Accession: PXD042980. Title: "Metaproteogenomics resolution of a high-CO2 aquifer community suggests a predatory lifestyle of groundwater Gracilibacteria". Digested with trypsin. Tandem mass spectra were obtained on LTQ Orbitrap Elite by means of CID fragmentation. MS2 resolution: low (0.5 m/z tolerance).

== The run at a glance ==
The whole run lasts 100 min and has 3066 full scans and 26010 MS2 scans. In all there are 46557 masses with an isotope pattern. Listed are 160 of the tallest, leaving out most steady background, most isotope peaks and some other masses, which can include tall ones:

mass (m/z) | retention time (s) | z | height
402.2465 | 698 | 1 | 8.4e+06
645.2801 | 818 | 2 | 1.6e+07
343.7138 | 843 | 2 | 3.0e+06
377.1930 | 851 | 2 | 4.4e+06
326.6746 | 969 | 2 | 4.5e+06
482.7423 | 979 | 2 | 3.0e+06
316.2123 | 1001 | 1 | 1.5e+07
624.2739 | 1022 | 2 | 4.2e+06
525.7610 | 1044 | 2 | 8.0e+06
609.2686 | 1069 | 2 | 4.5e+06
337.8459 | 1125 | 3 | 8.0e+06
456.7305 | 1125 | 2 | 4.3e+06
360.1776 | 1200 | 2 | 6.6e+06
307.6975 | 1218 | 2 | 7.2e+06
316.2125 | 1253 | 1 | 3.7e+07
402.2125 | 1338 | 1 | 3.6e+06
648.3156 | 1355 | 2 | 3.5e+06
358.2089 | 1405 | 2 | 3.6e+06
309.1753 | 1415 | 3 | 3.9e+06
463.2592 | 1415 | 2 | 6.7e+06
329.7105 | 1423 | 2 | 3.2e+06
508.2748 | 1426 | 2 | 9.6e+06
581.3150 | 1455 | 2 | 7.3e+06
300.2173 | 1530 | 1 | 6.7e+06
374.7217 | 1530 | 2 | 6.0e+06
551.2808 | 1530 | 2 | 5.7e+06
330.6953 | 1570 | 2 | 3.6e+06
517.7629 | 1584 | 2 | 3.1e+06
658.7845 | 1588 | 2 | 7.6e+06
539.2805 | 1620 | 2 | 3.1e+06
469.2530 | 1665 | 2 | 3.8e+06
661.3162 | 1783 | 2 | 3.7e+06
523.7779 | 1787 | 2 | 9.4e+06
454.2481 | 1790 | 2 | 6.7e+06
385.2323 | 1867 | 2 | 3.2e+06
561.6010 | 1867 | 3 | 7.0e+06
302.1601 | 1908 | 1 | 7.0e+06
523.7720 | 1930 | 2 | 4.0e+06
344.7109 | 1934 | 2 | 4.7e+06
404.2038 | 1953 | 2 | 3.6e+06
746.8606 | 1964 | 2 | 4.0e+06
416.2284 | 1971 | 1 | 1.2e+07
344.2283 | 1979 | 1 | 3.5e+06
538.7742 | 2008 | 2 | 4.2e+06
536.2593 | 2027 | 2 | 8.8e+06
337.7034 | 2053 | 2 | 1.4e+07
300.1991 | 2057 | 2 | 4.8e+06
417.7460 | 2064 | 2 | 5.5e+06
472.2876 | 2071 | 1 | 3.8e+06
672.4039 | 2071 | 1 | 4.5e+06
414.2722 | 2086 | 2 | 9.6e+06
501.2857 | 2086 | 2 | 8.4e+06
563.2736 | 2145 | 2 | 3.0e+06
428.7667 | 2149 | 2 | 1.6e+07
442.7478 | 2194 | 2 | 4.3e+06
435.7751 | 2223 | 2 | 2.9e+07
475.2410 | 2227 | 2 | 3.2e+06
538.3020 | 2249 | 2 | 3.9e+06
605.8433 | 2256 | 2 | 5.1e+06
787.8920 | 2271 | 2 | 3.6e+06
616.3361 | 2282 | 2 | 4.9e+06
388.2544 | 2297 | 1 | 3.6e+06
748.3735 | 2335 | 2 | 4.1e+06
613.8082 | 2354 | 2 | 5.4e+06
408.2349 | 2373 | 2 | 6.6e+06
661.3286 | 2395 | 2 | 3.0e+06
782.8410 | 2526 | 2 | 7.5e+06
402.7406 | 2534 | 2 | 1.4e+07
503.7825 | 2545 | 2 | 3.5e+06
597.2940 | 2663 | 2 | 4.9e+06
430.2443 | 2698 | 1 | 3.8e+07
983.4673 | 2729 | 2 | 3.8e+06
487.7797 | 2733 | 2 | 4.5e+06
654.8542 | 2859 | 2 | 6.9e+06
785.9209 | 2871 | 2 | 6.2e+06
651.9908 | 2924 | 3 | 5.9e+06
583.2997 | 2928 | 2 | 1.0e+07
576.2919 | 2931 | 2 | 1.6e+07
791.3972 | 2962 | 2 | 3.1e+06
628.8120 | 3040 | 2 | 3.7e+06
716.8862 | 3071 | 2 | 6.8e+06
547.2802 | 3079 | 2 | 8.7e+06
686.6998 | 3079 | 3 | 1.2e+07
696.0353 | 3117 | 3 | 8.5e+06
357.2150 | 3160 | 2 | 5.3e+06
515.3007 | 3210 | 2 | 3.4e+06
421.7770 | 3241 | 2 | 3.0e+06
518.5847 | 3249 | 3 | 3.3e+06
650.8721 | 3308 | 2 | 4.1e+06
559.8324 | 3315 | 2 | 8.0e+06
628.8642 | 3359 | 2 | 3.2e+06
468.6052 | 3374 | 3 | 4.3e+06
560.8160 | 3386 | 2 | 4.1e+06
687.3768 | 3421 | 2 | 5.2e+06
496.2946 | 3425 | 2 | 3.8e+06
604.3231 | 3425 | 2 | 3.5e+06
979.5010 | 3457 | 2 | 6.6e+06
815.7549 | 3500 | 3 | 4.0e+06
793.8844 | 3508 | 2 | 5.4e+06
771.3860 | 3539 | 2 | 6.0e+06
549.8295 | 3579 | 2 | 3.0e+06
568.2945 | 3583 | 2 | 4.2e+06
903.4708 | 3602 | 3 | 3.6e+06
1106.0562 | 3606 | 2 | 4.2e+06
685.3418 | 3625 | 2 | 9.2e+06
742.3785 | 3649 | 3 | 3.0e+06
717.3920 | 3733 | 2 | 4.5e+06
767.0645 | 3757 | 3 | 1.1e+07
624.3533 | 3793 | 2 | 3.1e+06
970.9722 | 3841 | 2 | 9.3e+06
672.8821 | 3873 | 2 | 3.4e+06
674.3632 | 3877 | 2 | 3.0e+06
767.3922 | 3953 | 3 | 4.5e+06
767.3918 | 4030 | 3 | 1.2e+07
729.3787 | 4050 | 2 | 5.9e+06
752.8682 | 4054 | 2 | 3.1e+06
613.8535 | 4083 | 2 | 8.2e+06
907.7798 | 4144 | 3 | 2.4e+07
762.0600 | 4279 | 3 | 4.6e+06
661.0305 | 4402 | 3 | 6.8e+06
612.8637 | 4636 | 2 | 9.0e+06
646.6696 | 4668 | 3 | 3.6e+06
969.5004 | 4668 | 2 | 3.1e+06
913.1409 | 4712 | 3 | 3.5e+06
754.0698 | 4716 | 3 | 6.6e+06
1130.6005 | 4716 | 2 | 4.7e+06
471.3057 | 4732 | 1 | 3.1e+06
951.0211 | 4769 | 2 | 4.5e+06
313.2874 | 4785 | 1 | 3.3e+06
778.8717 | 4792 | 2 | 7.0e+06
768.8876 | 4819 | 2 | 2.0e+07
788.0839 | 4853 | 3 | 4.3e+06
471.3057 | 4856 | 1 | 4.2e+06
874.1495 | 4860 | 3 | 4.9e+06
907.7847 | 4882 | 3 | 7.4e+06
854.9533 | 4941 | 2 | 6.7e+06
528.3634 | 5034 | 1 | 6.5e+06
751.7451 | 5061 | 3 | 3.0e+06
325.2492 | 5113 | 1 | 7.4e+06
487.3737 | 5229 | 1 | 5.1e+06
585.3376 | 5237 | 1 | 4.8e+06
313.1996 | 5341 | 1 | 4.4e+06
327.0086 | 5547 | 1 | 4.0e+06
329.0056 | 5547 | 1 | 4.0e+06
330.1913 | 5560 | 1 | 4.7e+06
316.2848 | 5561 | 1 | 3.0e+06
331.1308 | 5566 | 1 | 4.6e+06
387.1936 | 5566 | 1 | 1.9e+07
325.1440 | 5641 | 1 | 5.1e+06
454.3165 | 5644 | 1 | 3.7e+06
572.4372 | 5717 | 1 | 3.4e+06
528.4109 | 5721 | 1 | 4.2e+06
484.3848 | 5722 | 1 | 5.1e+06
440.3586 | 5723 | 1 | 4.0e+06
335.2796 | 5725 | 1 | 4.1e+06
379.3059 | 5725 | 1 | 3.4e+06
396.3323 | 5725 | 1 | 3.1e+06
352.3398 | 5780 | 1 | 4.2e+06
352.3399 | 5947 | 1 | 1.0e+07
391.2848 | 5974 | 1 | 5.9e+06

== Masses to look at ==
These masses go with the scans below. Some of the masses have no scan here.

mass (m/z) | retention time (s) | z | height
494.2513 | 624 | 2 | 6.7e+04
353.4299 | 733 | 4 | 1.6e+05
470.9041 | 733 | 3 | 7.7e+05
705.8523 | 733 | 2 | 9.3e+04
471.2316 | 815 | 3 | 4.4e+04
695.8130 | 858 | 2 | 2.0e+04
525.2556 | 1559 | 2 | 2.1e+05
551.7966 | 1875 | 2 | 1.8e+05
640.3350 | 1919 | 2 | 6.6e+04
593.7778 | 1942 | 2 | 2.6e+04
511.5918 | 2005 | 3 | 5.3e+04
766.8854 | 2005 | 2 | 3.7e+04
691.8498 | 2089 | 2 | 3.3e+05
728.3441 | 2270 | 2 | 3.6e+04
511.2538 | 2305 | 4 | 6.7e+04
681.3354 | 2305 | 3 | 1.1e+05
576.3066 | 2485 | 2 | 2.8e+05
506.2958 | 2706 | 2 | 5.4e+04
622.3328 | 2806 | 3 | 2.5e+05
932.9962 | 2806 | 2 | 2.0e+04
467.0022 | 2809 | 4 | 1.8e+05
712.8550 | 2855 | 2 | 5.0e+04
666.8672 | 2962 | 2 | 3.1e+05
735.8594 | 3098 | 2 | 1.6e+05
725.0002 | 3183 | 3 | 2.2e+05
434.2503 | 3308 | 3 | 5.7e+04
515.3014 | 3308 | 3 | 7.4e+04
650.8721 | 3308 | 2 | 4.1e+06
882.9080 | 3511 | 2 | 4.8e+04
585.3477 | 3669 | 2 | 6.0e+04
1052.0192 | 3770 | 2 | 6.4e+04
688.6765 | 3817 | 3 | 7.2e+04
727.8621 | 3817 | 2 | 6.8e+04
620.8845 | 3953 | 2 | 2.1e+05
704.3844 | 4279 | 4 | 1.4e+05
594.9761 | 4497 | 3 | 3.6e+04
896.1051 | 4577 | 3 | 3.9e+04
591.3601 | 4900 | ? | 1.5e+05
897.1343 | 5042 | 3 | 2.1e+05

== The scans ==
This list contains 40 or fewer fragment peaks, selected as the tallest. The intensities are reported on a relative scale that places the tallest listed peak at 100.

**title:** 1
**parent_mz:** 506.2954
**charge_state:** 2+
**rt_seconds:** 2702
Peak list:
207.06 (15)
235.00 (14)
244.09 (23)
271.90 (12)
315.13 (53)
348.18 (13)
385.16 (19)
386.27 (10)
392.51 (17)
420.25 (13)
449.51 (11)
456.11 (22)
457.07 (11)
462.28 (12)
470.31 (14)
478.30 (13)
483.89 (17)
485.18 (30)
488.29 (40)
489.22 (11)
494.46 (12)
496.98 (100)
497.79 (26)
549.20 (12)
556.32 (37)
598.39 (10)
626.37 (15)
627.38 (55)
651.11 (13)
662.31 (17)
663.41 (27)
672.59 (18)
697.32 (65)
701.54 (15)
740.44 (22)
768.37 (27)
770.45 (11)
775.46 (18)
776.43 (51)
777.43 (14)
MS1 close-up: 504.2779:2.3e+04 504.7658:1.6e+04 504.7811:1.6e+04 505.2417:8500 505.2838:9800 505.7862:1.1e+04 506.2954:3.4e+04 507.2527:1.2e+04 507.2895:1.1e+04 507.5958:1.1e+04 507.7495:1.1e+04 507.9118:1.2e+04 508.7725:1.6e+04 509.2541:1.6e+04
Fragment ions:
  315.13 y3
  485.18 y5
  556.32 y6
  627.38 y7
  740.44 y8
  420.25 y9++
  385.16 b4
  456.11 b5
  626.37 b7
  697.32 b8
  768.37 b9
  244.09 y2 or a3
  496.98 precursor-H2O++
Peptide: GDVLAAVAAPK (prob. 0.99)

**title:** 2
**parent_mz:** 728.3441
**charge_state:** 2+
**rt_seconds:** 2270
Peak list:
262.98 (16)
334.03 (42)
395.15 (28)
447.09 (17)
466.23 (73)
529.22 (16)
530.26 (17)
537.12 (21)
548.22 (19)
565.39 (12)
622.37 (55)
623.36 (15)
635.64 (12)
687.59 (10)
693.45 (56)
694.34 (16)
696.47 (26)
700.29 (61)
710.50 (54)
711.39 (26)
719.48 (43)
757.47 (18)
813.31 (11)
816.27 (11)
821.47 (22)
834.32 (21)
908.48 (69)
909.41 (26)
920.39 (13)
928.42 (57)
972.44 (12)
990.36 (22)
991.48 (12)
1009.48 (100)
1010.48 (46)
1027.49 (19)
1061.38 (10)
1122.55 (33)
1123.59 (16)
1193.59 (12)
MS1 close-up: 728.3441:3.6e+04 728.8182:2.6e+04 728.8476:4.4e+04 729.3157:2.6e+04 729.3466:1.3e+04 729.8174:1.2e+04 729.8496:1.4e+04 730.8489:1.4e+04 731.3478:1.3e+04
Fragment ions:
  395.15 y3
  466.23 y4
  565.39 y5
  622.37 y6
  693.45 y7
  821.47 y8
  908.48 y9
  1009.48 y10
  1122.55 y11
  1193.59 y12
  262.98 b2
  334.03 b3
  447.09 b4
  548.22 b5
  834.32 b8
  990.36 b10
  1061.38 b11
  530.26 b5-H2O
  816.27 b8-H2O
  972.44 b10-H2O
  719.48 precursor-H2O++
  623.36 y6 M+1
  694.34 y7 M+1
  909.41 y9 M+1
  1010.48 y10 M+1
  1123.59 y11 M+1
Peptide: M[+15.9949]DALTSQAGVAGYR (prob. 0.90)

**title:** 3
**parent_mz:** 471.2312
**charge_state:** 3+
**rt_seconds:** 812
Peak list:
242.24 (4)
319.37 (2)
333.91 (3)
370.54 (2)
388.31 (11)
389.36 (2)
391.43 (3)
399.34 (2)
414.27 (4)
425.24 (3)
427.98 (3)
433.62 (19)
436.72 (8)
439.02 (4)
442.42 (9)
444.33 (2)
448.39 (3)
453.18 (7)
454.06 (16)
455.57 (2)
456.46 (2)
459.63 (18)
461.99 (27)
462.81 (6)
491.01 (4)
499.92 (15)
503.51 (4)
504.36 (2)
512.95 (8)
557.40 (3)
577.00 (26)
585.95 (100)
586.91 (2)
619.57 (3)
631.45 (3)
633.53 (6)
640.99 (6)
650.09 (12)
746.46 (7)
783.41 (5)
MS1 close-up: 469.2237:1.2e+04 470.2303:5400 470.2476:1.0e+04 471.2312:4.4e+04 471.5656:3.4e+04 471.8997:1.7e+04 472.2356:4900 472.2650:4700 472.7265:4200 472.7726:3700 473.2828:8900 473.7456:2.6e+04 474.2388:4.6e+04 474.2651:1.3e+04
Fragment ions:
  388.31 y4
  631.45 y6
  746.46 y7
  442.42 y8++
  499.92 y9++
  557.40 y10++
  585.95 y11++
  650.09 y12++
  414.27 b4
  512.95 b9++
  633.53 b12++
  577.00 b11++ or y11-H2O++
  389.36 y4 M+1
Peptide: LKGDN[+0.9840]HDQDAGIK (prob. 0.95)

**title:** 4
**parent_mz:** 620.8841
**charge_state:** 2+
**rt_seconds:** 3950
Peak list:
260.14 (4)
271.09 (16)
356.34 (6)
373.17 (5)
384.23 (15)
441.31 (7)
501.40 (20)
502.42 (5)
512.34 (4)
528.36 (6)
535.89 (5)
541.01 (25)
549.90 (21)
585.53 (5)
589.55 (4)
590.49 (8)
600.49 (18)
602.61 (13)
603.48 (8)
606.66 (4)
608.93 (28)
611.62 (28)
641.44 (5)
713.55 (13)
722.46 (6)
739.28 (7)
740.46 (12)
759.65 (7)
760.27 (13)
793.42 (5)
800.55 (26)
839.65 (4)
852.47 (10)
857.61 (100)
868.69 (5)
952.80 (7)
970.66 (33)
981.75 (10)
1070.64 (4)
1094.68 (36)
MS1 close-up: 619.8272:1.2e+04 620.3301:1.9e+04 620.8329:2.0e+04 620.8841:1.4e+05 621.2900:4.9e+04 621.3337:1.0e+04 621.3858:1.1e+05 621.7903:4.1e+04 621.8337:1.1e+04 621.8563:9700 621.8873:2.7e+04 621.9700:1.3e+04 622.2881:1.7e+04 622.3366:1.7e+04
Fragment ions:
  260.14 y2
  501.40 y4
  600.49 y5
  713.55 y6
  800.55 y7
  857.61 y8
  970.66 y9
  549.90 y10++
  585.53 y11++
  271.09 b3
  384.23 b4
  441.31 b5
  528.36 b6
  641.44 b7
  740.46 b8
  868.69 b9
  981.75 b10
  1094.68 b11
  839.65 y8-H2O
  952.80 y9-H2O
  541.01 y10-H2O++
  722.46 b8-H2O
  502.42 y4 M+1
Peptide: AAQIGSIVQLIK (prob. 0.99)

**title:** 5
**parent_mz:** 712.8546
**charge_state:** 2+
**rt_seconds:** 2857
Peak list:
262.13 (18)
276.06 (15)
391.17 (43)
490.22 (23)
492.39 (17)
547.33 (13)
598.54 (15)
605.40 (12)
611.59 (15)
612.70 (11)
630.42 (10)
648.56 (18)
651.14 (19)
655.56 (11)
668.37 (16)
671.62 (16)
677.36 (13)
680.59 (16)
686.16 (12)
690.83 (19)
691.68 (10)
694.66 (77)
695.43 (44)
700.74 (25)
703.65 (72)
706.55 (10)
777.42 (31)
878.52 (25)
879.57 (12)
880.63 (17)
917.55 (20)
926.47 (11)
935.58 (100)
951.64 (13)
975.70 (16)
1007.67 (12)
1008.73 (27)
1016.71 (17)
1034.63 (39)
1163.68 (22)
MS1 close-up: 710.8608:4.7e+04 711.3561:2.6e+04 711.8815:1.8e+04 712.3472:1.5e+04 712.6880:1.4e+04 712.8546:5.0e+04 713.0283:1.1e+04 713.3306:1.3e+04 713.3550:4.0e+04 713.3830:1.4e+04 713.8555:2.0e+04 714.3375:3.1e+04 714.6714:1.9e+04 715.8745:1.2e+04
Fragment ions:
  276.06 y2
  492.39 y4
  605.40 y5
  706.55 y6
  777.42 y7
  878.52 y8
  935.58 y9
  1034.63 y10
  1163.68 y11
  262.13 b2
  490.22 b4
  547.33 b5
  648.56 b6
  917.55 y9-H2O
  630.42 b6-H2O
  391.17 y3 or b3
  1016.71 b10-H2O or y10-H2O
  703.65 precursor-H2O++
  879.57 y8 M+1
Peptide: NFEVGTATITDTR (prob. 0.99)

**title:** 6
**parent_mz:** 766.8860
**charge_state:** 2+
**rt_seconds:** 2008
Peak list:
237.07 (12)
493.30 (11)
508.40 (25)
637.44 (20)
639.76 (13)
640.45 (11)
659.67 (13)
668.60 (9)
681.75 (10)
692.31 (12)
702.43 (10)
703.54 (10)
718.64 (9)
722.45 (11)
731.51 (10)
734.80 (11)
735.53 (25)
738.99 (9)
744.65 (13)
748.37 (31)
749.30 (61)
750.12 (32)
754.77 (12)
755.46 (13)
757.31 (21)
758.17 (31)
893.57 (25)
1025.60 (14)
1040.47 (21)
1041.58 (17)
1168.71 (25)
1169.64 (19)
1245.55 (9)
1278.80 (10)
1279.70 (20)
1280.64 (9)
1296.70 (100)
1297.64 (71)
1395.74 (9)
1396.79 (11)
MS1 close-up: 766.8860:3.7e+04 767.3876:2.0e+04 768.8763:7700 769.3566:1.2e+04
Fragment ions:
  508.40 y4
  637.44 y5
  893.57 y7
  1040.47 y8
  1168.71 y9
  1296.70 y10
  1395.74 y11
  493.30 b4
  640.45 b5
  1025.60 b8
  1245.55 b10
  1278.80 y10-H2O
  1279.70 y10-NH3
  758.17 precursor-H2O++
  1041.58 y8 M+1
  1169.64 y9 M+1
  1280.64 y10-NH3 M+1
  1297.64 y10 M+1
Peptide: HVQQFQQEGYLR (prob. 0.99)

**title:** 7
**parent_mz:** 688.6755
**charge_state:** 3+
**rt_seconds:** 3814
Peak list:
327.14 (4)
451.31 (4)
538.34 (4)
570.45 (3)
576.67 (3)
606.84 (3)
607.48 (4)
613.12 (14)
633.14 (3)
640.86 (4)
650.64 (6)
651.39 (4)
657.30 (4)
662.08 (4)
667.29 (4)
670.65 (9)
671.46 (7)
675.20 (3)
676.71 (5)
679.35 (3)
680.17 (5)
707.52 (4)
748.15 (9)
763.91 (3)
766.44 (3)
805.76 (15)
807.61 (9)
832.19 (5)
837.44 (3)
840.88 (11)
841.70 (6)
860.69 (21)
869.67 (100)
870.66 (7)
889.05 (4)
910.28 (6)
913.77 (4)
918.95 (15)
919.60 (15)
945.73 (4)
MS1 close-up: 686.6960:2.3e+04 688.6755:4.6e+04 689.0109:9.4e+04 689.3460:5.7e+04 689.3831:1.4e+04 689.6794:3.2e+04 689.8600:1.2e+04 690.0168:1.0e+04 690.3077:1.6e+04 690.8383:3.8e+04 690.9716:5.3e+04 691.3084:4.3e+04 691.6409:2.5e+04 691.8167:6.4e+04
Fragment ions:
  451.31 y3
  538.34 y4
  766.44 y6
  748.15 y14++
  805.76 y15++
  840.88 y16++
  869.67 y17++
  918.95 y18++
  613.12 y18+++
  327.14 b4
  570.45 b7
  707.52 b16++
  763.91 b17++
  807.61 b18++
  889.05 b19++
  945.73 b20++
  860.69 y17-H2O++
Peptide: GGLVGADGATHAGSFDLSYLR (prob. 0.99)

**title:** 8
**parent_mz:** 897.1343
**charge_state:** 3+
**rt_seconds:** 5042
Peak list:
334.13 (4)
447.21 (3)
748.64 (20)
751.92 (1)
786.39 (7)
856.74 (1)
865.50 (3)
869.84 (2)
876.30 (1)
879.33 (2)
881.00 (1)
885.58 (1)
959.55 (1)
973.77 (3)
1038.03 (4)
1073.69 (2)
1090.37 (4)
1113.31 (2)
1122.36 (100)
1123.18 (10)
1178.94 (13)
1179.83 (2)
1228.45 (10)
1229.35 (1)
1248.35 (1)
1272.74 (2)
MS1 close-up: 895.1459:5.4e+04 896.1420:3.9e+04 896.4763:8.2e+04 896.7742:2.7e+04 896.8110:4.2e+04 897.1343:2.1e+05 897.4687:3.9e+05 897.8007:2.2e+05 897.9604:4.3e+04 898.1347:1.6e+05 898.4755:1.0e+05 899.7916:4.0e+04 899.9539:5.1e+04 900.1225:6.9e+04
Fragment ions:
  973.77 y17++
  1122.36 y20++
  748.64 y20+++
  1178.94 y21++
  786.39 y21+++
  1228.45 y22++
  334.13 b3
  447.21 b4
  1113.31 y20-H2O++
Peptide: AYVLPAEANLM[+15.9949]AVTHYLEALDLQK (prob. 0.90)

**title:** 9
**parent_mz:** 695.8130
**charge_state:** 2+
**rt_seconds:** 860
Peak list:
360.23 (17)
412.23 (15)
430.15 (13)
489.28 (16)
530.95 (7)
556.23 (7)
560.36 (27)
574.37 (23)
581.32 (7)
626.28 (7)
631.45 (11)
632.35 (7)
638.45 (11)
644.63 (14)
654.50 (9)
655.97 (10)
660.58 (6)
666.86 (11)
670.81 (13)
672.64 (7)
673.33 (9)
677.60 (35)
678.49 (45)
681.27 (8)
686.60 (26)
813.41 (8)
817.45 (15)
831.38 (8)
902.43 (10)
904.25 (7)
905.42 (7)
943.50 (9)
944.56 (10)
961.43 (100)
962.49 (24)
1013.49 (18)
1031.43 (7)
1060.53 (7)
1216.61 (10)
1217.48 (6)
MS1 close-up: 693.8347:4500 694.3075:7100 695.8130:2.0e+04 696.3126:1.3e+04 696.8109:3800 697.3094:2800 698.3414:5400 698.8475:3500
Fragment ions:
  360.23 y3
  489.28 y4
  560.36 y5
  817.45 y7
  961.43 y9
  530.95 y10++
  430.15 b5
  831.38 b9
  902.43 b10
  1031.43 b11
  1216.61 b13
  943.50 y9-H2O
  412.23 b5-H2O
  556.23 b7-H2O
  813.41 b9-H2O
  1013.49 b11-H2O
  574.37 b7 or y11++
  962.49 y9 M+1
  1217.48 b13 M+1
Peptide: GGESVGSQEAEGQR (prob. 0.99)

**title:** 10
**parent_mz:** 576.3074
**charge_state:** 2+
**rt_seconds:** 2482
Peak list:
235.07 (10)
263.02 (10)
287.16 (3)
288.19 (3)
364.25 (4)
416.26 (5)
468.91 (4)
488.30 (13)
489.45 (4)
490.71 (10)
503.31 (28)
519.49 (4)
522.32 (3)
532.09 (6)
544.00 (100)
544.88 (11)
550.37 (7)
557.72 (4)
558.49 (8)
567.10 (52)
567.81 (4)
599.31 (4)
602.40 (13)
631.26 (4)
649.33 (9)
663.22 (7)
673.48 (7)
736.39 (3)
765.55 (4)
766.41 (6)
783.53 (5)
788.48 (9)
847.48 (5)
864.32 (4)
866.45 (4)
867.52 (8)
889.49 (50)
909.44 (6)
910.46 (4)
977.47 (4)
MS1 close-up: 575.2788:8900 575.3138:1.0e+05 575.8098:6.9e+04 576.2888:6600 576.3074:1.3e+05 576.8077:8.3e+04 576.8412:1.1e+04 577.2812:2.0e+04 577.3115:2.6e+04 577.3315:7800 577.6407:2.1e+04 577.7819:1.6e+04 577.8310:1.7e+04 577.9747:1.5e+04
Fragment ions:
  288.19 y2
  416.26 y3
  503.31 y4
  602.40 y5
  673.48 y6
  788.48 y7
  889.49 y8
  263.02 b2
  364.25 b3
  550.37 b5
  649.33 b6
  736.39 b7
  864.32 b8
  977.47 b9
  631.26 b6-H2O
  847.48 b8-NH3
  235.07 a2
  522.32 a5
  567.10 precursor-H2O++
Peptide: YVTDAVSQIR (prob. 0.99)

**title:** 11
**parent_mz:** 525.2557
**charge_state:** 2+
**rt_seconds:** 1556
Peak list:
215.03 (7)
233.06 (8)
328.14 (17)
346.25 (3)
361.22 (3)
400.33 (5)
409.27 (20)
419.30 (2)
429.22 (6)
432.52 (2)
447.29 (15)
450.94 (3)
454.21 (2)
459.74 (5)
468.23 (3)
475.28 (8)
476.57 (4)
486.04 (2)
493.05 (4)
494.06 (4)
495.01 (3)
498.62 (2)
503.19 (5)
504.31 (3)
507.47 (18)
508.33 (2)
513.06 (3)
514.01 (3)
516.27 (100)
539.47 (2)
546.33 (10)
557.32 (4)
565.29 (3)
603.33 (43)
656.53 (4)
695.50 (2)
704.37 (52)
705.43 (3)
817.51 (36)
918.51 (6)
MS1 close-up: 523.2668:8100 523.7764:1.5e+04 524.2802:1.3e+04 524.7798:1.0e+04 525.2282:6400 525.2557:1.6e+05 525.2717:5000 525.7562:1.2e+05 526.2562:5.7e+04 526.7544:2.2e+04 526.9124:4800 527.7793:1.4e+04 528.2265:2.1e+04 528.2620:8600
Fragment ions:
  361.22 y3
  475.28 y4
  546.33 y5
  603.33 y6
  704.37 y7
  817.51 y8
  409.27 y8++
  918.51 y9
  459.74 y9++
  233.06 b2
  346.25 b3
  447.29 b4
  504.31 b5
  215.03 b2-H2O
  328.14 b3-H2O
  429.22 b4-H2O
  557.32 b6-H2O
  419.30 a4
  516.27 precursor-H2O++
  705.43 y7 M+1
Peptide: MTLTGANADR (prob. 0.99)

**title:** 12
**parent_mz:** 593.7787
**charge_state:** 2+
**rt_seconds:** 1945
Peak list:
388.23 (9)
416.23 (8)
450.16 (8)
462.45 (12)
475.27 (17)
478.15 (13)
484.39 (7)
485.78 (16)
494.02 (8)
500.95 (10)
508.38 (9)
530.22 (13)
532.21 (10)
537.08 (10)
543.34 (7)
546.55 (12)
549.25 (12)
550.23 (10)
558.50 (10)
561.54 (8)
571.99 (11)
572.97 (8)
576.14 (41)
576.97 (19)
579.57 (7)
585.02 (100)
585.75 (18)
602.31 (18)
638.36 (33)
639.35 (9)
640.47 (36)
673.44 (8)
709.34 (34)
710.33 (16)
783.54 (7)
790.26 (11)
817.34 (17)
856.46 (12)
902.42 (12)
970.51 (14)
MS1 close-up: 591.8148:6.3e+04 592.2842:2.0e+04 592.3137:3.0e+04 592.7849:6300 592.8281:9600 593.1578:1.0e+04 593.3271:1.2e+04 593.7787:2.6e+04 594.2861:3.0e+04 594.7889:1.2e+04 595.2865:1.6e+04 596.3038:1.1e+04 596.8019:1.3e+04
Fragment ions:
  388.23 y4
  475.27 y5
  638.36 y6
  709.34 y7
  856.46 y8
  970.51 y9
  485.78 y9++
  478.15 b4
  549.25 b5
  532.21 b5-NH3
  450.16 a4
  585.02 precursor-H2O++
  639.35 y6 M+1
  710.33 y7 M+1
Peptide: SENFAYSGGVR (prob. 0.99)

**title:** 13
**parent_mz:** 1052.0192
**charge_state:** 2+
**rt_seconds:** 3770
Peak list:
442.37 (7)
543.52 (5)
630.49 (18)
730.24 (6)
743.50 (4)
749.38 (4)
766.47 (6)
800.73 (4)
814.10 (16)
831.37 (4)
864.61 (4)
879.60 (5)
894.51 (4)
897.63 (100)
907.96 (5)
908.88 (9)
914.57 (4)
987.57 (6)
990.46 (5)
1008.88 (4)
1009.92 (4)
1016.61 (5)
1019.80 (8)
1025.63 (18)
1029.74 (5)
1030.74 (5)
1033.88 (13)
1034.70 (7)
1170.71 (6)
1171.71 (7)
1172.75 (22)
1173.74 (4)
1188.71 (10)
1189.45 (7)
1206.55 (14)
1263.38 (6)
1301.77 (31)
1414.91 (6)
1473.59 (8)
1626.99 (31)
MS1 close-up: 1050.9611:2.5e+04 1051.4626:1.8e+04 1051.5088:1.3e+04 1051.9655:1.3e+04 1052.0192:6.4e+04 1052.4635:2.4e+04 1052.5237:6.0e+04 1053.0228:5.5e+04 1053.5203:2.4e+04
Fragment ions:
  442.37 y4
  543.52 y5
  630.49 y6
  743.50 y7
  800.73 y8
  897.63 y9
  1025.63 y10
  1172.75 y11
  1301.77 y12
  1414.91 y13
  1626.99 y15
  814.10 y15++
  864.61 y16++
  907.96 y17++
  1206.55 b11
  879.60 y9-H2O
  914.57 b9-NH3
  1188.71 b11-H2O
  1173.74 y11 M+1
Peptide: SNSSTPDIEFQPGISTPLGR (prob. 0.99)

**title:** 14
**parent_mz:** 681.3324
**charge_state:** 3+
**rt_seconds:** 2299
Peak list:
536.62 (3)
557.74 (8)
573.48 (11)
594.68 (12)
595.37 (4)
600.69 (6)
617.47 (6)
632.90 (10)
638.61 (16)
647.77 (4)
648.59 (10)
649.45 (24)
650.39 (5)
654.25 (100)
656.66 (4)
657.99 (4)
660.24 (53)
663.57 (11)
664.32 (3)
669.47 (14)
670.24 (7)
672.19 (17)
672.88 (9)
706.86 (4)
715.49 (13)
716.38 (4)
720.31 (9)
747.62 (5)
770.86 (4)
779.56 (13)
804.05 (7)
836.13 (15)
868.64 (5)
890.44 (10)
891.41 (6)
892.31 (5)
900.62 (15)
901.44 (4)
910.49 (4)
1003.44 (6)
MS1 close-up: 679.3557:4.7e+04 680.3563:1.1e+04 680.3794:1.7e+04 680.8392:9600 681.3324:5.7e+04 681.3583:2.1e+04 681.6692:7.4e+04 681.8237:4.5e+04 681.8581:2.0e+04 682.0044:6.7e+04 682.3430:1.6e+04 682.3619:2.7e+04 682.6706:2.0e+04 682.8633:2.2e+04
Fragment ions:
  649.45 y6
  910.49 y8
  657.99 y11++
  715.49 y12++
  779.56 y13++
  836.13 y14++
  900.62 y15++
  638.61 y16+++
  1003.44 b8
  595.37 b5-H2O
  557.74 y14+++ or b9-H2O++
  650.39 y6 M+1
Peptide: EIELKDKFENM[+15.9949]GAQM[+15.9949]VK (prob. 0.90)

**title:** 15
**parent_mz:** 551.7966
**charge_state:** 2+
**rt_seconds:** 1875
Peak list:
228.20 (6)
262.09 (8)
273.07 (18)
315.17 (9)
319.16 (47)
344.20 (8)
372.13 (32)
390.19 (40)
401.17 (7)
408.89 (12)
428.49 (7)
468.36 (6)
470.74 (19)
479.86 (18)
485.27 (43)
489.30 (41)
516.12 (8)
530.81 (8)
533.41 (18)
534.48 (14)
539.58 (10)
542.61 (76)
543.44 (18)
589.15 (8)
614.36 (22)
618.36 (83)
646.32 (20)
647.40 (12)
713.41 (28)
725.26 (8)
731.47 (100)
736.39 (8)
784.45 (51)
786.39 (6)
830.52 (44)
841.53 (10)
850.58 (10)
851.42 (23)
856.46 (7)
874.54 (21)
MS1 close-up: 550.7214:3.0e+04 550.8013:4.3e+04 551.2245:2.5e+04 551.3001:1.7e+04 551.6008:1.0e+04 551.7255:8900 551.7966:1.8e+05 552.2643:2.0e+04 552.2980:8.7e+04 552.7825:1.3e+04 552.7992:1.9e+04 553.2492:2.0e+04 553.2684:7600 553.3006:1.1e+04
Fragment ions:
  262.09 y2
  319.16 y3
  390.19 y4
  489.30 y5
  618.36 y6
  731.47 y7
  830.52 y8
  479.86 y9++
  273.07 b3
  372.13 b4
  485.27 b5
  614.36 b6
  713.41 b7
  784.45 b8
  841.53 b9
  468.36 b5-NH3
  344.20 a4
  542.61 precursor-H2O++
Peptide: SGQVLEVAGSR (prob. 0.99)

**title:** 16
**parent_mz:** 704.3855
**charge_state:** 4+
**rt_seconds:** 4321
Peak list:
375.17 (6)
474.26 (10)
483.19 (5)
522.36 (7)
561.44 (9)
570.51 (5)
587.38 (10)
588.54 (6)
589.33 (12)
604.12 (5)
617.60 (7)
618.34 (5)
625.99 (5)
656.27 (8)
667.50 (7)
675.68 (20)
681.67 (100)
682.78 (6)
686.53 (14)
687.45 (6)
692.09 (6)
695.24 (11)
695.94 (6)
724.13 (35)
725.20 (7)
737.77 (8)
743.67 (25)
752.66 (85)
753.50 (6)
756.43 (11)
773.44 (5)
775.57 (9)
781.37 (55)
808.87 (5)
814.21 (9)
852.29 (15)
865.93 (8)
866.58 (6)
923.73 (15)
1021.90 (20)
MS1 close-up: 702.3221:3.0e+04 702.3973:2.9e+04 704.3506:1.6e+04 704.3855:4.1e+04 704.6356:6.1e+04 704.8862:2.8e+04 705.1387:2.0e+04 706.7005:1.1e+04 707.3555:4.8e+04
Fragment ions:
  522.36 y4
  561.44 y9++
  625.99 y10++
  724.13 y12++
  752.66 y13++
  865.93 y15++
  923.73 y16++
  1021.90 y18++
  681.67 y18+++
  781.37 y21+++
  814.21 y22+++
  375.17 b3
  474.26 b4
  587.38 b5
  773.44 b7
  656.27 b12++
  618.34 y5-NH3
  756.43 b7-NH3
  743.67 y20+++ or y13-H2O++
  852.29 y23+++ or b8-H2O
Peptide: IFNVLGEPVDNLGPVETEQKLPIHR (prob. 0.99)

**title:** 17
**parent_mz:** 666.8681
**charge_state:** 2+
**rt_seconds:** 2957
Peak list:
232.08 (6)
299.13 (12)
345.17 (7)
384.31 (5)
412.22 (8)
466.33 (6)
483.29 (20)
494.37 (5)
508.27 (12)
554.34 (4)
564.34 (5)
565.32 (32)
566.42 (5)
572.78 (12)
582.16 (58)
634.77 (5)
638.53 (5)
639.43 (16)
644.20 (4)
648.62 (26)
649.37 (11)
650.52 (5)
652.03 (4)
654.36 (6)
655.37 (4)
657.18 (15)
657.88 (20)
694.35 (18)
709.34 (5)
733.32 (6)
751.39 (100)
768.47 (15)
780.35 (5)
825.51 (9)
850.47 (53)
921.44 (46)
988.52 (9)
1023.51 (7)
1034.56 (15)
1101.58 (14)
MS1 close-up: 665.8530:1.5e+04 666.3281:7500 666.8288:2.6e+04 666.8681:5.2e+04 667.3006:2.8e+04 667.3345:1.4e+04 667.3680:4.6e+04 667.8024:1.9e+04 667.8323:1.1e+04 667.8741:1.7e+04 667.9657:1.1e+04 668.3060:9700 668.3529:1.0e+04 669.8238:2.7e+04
Fragment ions:
  232.08 y2
  345.17 y3
  508.27 y4
  565.32 y5
  694.35 y6
  751.39 y7
  850.47 y8
  921.44 y9
  1034.56 y10
  299.13 b3
  412.22 b4
  483.29 b5
  639.43 b7
  768.47 b8
  825.51 b9
  988.52 b10
  1101.58 b11
  733.32 y7-H2O
  572.78 y11-H2O++
  466.33 b5-NH3
  564.34 b6-H2O
  384.31 a4
  554.34 a6
  582.16 y11++ or b6
  657.88 precursor-H2O++
  566.42 y5 M+1
Peptide: VAQIAVGEGYLGR (prob. 0.99)

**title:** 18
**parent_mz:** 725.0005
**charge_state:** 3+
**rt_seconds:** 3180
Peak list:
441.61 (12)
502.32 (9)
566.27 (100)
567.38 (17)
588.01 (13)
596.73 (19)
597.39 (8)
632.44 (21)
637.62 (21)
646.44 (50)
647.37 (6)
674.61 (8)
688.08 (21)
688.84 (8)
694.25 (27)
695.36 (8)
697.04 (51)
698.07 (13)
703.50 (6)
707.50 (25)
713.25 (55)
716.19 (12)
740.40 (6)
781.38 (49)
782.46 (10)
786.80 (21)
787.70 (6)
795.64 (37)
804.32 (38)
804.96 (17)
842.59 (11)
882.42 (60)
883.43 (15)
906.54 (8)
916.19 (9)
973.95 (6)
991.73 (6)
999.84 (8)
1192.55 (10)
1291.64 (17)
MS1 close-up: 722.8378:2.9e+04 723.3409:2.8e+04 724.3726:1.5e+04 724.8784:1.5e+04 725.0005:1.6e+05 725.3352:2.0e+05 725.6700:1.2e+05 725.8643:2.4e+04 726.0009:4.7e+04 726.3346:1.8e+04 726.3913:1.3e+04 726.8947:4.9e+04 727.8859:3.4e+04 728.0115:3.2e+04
Fragment ions:
  566.27 y4
  694.25 y5
  781.38 y6
  882.42 y7
  842.59 y14++
  916.19 y15++
  1192.55 b11
  596.73 b11++
  1291.64 b12
  646.44 b12++
  697.04 b13++
  740.40 b14++
  804.32 b15++
  999.84 b18++
  588.01 b11-H2O++
  688.08 b13-H2O++
  795.64 b15-H2O++
  567.38 y4 M+1
  695.36 y5 M+1
  782.46 y6 M+1
  883.43 y7 M+1
Peptide: GGLDFTKDDENVTSQPFM[+15.9949]R (prob. 0.90)

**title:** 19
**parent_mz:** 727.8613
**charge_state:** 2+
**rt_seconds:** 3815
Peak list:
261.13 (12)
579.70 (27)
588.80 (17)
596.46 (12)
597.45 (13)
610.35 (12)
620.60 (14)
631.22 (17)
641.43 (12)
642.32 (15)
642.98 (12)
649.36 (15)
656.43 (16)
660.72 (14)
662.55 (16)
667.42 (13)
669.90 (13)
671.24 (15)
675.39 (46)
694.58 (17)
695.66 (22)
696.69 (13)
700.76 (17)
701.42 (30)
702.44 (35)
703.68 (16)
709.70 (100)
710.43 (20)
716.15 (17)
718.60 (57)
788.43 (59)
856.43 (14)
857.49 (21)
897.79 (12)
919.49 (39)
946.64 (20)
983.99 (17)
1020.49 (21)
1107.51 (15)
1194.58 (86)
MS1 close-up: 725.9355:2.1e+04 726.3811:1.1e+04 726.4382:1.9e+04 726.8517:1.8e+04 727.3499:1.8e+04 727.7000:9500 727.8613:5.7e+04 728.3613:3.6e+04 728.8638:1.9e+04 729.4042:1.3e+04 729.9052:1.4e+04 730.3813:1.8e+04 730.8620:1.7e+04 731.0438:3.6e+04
Fragment ions:
  675.39 y7
  788.43 y8
  919.49 y9
  1020.49 y10
  1107.51 y11
  1194.58 y12
  671.24 y13++
  667.42 b6
  649.36 b6-H2O
  261.13 y3 or b2
  718.60 precursor-H2O++
Peptide: LFSSTMIDDLAGGK (prob. 0.99)

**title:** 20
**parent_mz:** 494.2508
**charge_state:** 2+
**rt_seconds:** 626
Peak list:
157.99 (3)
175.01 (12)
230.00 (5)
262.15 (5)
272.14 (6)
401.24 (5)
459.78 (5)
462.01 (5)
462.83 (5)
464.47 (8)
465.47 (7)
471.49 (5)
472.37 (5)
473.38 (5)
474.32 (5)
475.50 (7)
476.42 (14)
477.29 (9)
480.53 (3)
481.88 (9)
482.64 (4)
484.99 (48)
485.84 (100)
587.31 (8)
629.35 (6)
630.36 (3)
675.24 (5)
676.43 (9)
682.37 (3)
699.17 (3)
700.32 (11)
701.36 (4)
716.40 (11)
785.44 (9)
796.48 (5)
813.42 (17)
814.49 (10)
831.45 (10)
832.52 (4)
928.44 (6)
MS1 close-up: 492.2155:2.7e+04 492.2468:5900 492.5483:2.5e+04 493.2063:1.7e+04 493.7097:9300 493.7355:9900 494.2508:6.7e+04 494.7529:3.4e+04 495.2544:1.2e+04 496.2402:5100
Fragment ions:
  175.01 y1
  473.38 y4
  587.31 y5
  716.40 y6
  831.45 y7
  272.14 b2
  401.24 b3
  629.35 b5
  700.32 b6
  813.42 b7
  682.37 b6-H2O
  796.48 b7-NH3
  785.44 a7
  484.99 precursor-H2O++
  701.36 b6 M+1
  814.49 b7 M+1
  832.52 y7 M+1
Peptide: RDENNALR (prob. 0.99)

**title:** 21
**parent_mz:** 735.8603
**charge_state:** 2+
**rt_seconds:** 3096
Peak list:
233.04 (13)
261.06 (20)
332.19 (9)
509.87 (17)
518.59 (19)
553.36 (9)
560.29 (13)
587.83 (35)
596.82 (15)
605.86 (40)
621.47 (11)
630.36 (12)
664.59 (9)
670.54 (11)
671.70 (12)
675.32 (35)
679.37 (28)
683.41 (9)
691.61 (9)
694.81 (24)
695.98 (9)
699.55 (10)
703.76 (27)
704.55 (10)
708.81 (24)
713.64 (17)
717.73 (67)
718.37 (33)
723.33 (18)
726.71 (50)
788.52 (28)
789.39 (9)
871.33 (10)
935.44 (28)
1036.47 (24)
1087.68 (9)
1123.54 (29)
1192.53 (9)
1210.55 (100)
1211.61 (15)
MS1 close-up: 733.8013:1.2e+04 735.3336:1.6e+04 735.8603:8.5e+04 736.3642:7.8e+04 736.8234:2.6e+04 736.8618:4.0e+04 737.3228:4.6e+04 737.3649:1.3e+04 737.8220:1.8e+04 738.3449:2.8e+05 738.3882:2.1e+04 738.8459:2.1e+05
Compared with scan 19, the neutral mass is about 16.00 Da heavier. Shared peaks include scan 19's y7 and y8. Moved by the same mass: that scan's b6 to 683.41, y9 to 935.44, y10 to 1036.47, y11 to 1123.54, y12 to 1210.55.
Fragment ions:
  332.19 y4
  560.29 y6
  675.32 y7
  788.52 y8
  935.44 y9
  1036.47 y10
  1123.54 y11
  1210.55 y12
  605.86 y12++
  679.37 y13++
  683.41 b6
  509.87 y10-H2O++
  553.36 y11-H2O++
  233.04 a2
  261.06 y3 or b2
  1192.53 b11-H2O or y12-H2O
  726.71 precursor-H2O++
  789.39 y8 M+1
  1211.61 y12 M+1
Peptide: LFSSTM[+15.9949]IDDLAGGK (prob. 0.99)

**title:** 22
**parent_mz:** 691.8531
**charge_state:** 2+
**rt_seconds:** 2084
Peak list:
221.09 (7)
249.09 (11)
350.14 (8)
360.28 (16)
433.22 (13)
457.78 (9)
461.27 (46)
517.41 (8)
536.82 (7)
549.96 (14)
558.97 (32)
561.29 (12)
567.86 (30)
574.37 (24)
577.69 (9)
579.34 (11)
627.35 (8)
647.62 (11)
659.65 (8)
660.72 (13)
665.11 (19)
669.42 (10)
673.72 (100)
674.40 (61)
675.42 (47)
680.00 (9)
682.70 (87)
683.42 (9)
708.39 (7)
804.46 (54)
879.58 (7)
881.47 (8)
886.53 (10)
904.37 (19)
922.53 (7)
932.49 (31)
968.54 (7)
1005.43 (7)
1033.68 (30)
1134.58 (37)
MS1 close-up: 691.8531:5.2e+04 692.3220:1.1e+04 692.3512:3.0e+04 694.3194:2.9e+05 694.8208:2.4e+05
Fragment ions:
  360.28 y3
  461.27 y4
  574.37 y5
  675.42 y6
  804.46 y7
  932.49 y8
  1033.68 y9
  517.41 y9++
  1134.58 y10
  567.86 y10++
  249.09 b2
  350.14 b3
  579.34 b5
  708.39 b6
  922.53 b8
  457.78 y8-H2O++
  558.97 y10-H2O++
  433.22 b4-H2O
  561.29 b5-H2O
  1005.43 b9-H2O
  221.09 a2
  682.70 precursor-H2O++
Peptide: TFTTQETLTNAR (prob. 0.90)

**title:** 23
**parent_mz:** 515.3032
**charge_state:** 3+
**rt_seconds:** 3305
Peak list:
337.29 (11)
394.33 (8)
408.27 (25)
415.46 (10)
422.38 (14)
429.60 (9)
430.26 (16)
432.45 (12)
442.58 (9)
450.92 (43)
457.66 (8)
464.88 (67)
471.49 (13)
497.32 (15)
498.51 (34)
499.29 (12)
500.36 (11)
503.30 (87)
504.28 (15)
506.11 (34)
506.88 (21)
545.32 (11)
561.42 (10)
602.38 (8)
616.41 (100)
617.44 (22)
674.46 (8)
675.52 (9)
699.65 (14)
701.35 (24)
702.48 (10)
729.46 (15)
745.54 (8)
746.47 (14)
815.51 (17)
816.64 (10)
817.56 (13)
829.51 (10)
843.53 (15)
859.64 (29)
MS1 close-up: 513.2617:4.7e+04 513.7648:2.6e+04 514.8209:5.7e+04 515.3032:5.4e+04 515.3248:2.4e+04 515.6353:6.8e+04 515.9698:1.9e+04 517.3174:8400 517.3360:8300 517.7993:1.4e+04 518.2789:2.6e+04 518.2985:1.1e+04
Fragment ions:
  503.30 y5
  616.41 y6
  729.46 y7
  843.53 y8
  422.38 y8++
  545.32 b5
  602.38 b6
  701.35 b7
  815.51 b8
  408.27 b8++
  464.88 b9++
  699.65 b14++
  504.28 y5 M+1
  617.44 y6 M+1
  702.48 b7 M+1
  816.64 b8 M+1
Peptide: AKM[+15.9949]VVGVNILADAVK (prob. 0.90)

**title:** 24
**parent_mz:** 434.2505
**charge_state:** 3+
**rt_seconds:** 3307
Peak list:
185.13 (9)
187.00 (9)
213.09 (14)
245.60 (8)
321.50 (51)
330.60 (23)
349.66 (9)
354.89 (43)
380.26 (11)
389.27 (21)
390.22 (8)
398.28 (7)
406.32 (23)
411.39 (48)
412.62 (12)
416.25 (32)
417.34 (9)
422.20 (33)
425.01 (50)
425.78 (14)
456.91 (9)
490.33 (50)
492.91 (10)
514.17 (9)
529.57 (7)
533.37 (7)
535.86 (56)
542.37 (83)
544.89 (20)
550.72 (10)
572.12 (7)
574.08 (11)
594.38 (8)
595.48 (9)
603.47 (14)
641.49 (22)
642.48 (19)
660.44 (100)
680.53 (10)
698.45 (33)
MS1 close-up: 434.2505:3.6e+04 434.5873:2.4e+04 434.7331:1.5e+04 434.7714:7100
Fragment ions:
  389.27 y3
  490.33 y4
  245.60 y4++
  603.47 y5
  660.44 y6
  380.26 y7++
  544.89 y10++
  213.09 b2
  542.37 b5
  641.49 b6
  321.50 b6++
  698.45 b7
  349.66 b7++
  406.32 b8++
  456.91 b9++
  185.13 a2
  390.22 y3 M+1
Peptide: VIAEEVGLTLEK (prob. 0.99)

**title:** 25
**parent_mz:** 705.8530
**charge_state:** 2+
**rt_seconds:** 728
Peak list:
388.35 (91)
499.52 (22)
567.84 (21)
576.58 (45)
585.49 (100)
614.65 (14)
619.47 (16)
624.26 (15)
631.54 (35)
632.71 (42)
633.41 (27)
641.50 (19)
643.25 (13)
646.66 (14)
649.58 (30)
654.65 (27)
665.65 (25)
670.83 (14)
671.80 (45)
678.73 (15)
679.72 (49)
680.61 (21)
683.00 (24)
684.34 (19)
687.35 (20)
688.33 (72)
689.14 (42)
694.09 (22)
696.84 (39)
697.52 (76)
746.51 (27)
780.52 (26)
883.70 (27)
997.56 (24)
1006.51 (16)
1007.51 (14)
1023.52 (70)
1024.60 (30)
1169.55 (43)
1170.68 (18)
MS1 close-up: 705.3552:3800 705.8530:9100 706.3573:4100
Compared with scan 3, the neutral mass is about 0.98 Da lighter. The peaks in common include scan 3's y4, y6, y7, y9++ and y11++.
Fragment ions:
  388.35 y4
  631.54 y6
  746.51 y7
  883.70 y8
  997.56 y9
  499.52 y9++
  1169.55 y11
  585.49 y11++
  649.58 y12++
  665.65 b6
  780.52 b7
  1023.52 b9
  1006.51 b9-NH3
  576.58 b11++ or y11-H2O++
  696.84 precursor-H2O++
  1024.60 b9 M+1
  1170.68 y11 M+1
Peptide: LKGDNHDQDAGIK (prob. 0.99)

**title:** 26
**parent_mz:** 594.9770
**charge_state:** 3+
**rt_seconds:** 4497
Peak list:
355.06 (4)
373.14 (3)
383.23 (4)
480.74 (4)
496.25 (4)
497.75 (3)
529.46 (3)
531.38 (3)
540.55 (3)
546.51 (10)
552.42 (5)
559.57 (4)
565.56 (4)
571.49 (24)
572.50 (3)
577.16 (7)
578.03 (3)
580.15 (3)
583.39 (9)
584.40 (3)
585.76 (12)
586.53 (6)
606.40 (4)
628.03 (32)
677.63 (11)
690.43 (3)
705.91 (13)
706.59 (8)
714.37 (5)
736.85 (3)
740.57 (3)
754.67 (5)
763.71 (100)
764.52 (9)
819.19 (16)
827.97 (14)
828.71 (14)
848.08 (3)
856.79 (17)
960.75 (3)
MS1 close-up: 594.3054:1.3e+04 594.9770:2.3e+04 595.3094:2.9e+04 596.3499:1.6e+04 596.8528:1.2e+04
Fragment ions:
  497.75 y9++
  628.03 y11++
  677.63 y12++
  705.91 y13++
  763.71 y14++
  827.97 y15++
  856.79 y16++
  373.14 b4
  819.19 y15-H2O++
  546.51 y15-H2O+++
  355.06 b4-H2O
  571.49 y10++ or y16+++
Peptide: AGEN[+0.9840]GVLFAAVVNDLHR (prob. 0.98)

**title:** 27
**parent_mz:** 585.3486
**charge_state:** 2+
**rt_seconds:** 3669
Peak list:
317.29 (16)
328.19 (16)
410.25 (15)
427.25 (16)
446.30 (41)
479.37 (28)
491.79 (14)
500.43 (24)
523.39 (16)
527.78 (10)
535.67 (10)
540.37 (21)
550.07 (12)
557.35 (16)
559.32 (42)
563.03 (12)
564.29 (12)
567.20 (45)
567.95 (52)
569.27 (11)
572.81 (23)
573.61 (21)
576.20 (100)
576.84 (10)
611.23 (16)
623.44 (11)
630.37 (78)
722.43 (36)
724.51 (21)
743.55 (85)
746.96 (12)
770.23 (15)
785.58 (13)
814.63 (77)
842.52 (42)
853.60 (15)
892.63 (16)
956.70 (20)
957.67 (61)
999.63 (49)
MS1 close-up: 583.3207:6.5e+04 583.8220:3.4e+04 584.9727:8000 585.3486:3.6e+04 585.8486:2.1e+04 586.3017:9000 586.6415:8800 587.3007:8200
Fragment ions:
  317.29 y3
  446.30 y4
  559.32 y5
  630.37 y6
  743.55 y7
  814.63 y8
  999.63 y10
  500.43 y10++
  427.25 b5
  540.37 b6
  724.51 b8
  853.60 b9
  410.25 b5-NH3
  523.39 b6-NH3
  328.19 a4
  576.20 precursor-H2O++
Peptide: GIGQAIALELGK (prob. 0.99)

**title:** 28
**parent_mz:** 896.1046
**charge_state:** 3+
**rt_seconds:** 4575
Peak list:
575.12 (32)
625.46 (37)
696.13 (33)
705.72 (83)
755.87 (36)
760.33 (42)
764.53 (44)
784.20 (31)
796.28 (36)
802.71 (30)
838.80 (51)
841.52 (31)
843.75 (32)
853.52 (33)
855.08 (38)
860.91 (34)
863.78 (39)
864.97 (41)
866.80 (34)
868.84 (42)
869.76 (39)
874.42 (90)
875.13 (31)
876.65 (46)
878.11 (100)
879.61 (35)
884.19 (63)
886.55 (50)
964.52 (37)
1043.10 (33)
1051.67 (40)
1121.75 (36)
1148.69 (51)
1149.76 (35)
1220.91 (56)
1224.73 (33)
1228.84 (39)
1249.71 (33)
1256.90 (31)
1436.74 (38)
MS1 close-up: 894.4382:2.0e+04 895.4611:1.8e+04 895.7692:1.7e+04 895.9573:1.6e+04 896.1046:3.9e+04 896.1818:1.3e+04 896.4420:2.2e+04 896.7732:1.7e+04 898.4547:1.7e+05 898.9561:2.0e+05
Fragment ions:
  760.33 y7
  1148.69 y10
  1249.71 y11
  625.46 y11++
  874.42 y15++
  1436.74 b12
  1051.67 y9 or y18++
  1149.76 y10 M+1
Peptide: NILENPAWYTAYTPYQAEISQGR selected as M+1 (prob. 0.60)

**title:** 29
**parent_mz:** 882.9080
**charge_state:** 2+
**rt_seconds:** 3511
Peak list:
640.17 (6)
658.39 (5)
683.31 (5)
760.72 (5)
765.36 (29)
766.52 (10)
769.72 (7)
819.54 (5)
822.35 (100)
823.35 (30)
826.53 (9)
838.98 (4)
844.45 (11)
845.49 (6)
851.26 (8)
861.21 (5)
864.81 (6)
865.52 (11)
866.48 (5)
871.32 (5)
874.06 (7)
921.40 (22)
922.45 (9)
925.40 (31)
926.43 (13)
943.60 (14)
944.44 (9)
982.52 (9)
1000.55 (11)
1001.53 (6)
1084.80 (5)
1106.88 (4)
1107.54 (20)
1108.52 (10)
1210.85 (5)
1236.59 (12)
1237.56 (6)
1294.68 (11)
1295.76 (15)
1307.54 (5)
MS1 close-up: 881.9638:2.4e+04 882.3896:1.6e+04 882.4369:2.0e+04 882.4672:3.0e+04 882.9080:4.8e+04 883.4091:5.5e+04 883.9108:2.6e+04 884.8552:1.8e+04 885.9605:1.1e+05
Fragment ions:
  765.36 y6
  822.35 y7
  921.40 y8
  1107.54 y9
  1236.59 y10
  1307.54 y11
  658.39 b7
  844.45 b8
  943.60 b9
  1000.55 b10
  925.40 b9-H2O
  982.52 b10-H2O
  874.06 precursor-H2O++
  766.52 y6 M+1
  823.35 y7 M+1
  845.49 b8 M+1
  922.45 y8 M+1
  926.43 b9-H2O M+1
  944.44 b9 M+1
  1001.53 b10 M+1
  1108.52 y9 M+1
  1237.56 y10 M+1
Peptide: GTIDAAEWVGPYDDQK (prob. 0.90)

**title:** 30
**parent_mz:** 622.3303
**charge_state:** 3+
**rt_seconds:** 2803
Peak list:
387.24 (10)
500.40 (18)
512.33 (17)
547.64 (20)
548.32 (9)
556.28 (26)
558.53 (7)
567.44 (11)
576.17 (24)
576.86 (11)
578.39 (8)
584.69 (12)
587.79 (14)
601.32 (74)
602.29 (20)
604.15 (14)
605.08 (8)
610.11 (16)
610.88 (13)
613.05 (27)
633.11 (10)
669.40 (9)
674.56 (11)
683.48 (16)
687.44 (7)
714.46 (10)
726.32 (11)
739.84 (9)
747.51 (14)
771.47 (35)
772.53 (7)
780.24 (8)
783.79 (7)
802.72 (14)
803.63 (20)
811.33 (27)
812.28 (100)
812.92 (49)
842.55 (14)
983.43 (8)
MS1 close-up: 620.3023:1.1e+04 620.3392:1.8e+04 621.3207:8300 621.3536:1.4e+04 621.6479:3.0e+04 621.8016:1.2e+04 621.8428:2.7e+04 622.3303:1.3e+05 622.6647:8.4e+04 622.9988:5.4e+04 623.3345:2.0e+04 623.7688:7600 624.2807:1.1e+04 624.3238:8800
Fragment ions:
  387.24 y3
  500.40 y4
  601.32 y5
  714.46 y6
  771.47 y7
  842.55 y8
  669.40 y12++
  726.32 y13++
  783.79 y14++
  812.28 y15++
  780.24 b7
  512.33 b9++
  547.64 b10++
  576.17 b11++
  633.11 b12++
  683.48 b13++
  739.84 b14++
  567.44 b11-H2O++
  602.29 y5 M+1
  772.53 y7 M+1
Peptide: LKGDNHDQDAGITIVLR (prob. 0.90)

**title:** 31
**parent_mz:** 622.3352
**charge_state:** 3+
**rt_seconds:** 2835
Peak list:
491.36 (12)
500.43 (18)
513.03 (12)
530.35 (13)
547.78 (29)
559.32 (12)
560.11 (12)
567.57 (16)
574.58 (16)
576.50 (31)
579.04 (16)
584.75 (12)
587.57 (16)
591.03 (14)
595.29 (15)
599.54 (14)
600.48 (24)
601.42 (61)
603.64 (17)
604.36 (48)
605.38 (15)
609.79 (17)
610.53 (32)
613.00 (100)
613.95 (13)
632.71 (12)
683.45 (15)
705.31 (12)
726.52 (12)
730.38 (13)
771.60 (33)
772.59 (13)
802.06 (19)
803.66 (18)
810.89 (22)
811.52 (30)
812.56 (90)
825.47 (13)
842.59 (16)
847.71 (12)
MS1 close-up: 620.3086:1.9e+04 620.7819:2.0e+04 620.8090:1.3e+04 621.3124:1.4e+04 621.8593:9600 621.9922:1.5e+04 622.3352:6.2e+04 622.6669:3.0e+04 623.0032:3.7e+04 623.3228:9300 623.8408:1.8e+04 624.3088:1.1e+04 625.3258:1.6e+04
The same precursor as scan 30. Shared peaks include scan 30's b11++, b13++, y4, y5, y7, y8, y13++ and y15++.
Fragment ions:
  500.43 y4
  601.42 y5
  771.60 y7
  842.59 y8
  726.52 y13++
  812.56 y15++
  547.78 b10++
  576.50 b11++
  683.45 b13++
  772.59 y7 M+1
Peptide: LKGDNHDQDAGITIVLR (prob. 0.99)

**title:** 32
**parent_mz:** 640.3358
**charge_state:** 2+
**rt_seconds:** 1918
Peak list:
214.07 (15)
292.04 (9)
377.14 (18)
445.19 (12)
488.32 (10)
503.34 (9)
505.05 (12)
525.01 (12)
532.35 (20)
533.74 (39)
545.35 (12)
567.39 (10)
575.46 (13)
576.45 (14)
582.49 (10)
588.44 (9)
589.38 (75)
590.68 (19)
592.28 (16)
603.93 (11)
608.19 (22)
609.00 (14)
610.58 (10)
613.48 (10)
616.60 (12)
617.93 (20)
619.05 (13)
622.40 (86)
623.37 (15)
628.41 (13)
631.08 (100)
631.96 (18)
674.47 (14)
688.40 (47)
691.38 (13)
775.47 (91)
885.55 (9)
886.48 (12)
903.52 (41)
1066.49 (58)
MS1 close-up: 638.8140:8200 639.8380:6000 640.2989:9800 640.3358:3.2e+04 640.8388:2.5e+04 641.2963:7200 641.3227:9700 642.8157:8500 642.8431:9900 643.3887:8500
Fragment ions:
  445.19 y5
  532.35 y6
  589.38 y7
  688.40 y8
  775.47 y9
  903.52 y10
  1066.49 y11
  533.74 y11++
  214.07 b2
  377.14 b3
  592.28 b5
  691.38 b6
  886.48 y10-NH3
  488.32 b4-NH3
  631.08 precursor-H2O++
Peptide: VNYQSVGSGAGIK (prob. 0.99)

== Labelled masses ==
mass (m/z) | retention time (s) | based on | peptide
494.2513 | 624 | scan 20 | RDENNALR
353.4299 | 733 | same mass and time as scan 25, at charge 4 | LKGDNHDQDAGIK
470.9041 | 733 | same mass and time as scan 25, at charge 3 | LKGDNHDQDAGIK
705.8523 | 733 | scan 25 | LKGDNHDQDAGIK
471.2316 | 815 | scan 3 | LKGDN[+0.9840]HDQDAGIK
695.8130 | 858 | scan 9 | GGESVGSQEAEGQR
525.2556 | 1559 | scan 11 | MTLTGANADR
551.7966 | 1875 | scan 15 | SGQVLEVAGSR
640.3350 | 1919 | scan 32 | VNYQSVGSGAGIK
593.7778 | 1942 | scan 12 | SENFAYSGGVR
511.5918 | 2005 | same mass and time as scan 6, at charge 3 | HVQQFQQEGYLR
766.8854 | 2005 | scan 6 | HVQQFQQEGYLR
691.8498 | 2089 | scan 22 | TFTTQETLTNAR
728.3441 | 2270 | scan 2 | M[+15.9949]DALTSQAGVAGYR
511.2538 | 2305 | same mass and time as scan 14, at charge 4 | EIELKDKFENM[+15.9949]GAQM[+15.9949]VK
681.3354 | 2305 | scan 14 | EIELKDKFENM[+15.9949]GAQM[+15.9949]VK
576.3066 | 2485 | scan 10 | YVTDAVSQIR
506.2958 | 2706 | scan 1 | GDVLAAVAAPK
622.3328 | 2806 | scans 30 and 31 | LKGDNHDQDAGITIVLR
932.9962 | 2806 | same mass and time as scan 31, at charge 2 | LKGDNHDQDAGITIVLR
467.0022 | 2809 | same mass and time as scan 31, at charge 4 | LKGDNHDQDAGITIVLR
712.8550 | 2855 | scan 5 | NFEVGTATITDTR
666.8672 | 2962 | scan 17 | VAQIAVGEGYLGR
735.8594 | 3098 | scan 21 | LFSSTM[+15.9949]IDDLAGGK
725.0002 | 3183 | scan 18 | GGLDFTKDDENVTSQPFM[+15.9949]R
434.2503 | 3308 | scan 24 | VIAEEVGLTLEK
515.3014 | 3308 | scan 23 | AKM[+15.9949]VVGVNILADAVK
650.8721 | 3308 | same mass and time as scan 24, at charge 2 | VIAEEVGLTLEK
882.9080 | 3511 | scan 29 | GTIDAAEWVGPYDDQK
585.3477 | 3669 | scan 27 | GIGQAIALELGK
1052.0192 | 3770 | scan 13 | SNSSTPDIEFQPGISTPLGR
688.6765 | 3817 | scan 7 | GGLVGADGATHAGSFDLSYLR
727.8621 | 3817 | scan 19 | LFSSTMIDDLAGGK
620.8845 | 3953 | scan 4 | AAQIGSIVQLIK
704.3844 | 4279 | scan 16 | IFNVLGEPVDNLGPVETEQKLPIHR
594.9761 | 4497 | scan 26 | AGEN[+0.9840]GVLFAAVVNDLHR
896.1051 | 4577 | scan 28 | NILENPAWYTAYTPYQAEISQGR selected as M+1 (uncertain)
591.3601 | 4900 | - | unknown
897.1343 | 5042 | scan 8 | AYVLPAEANLM[+15.9949]AVTHYLEALDLQK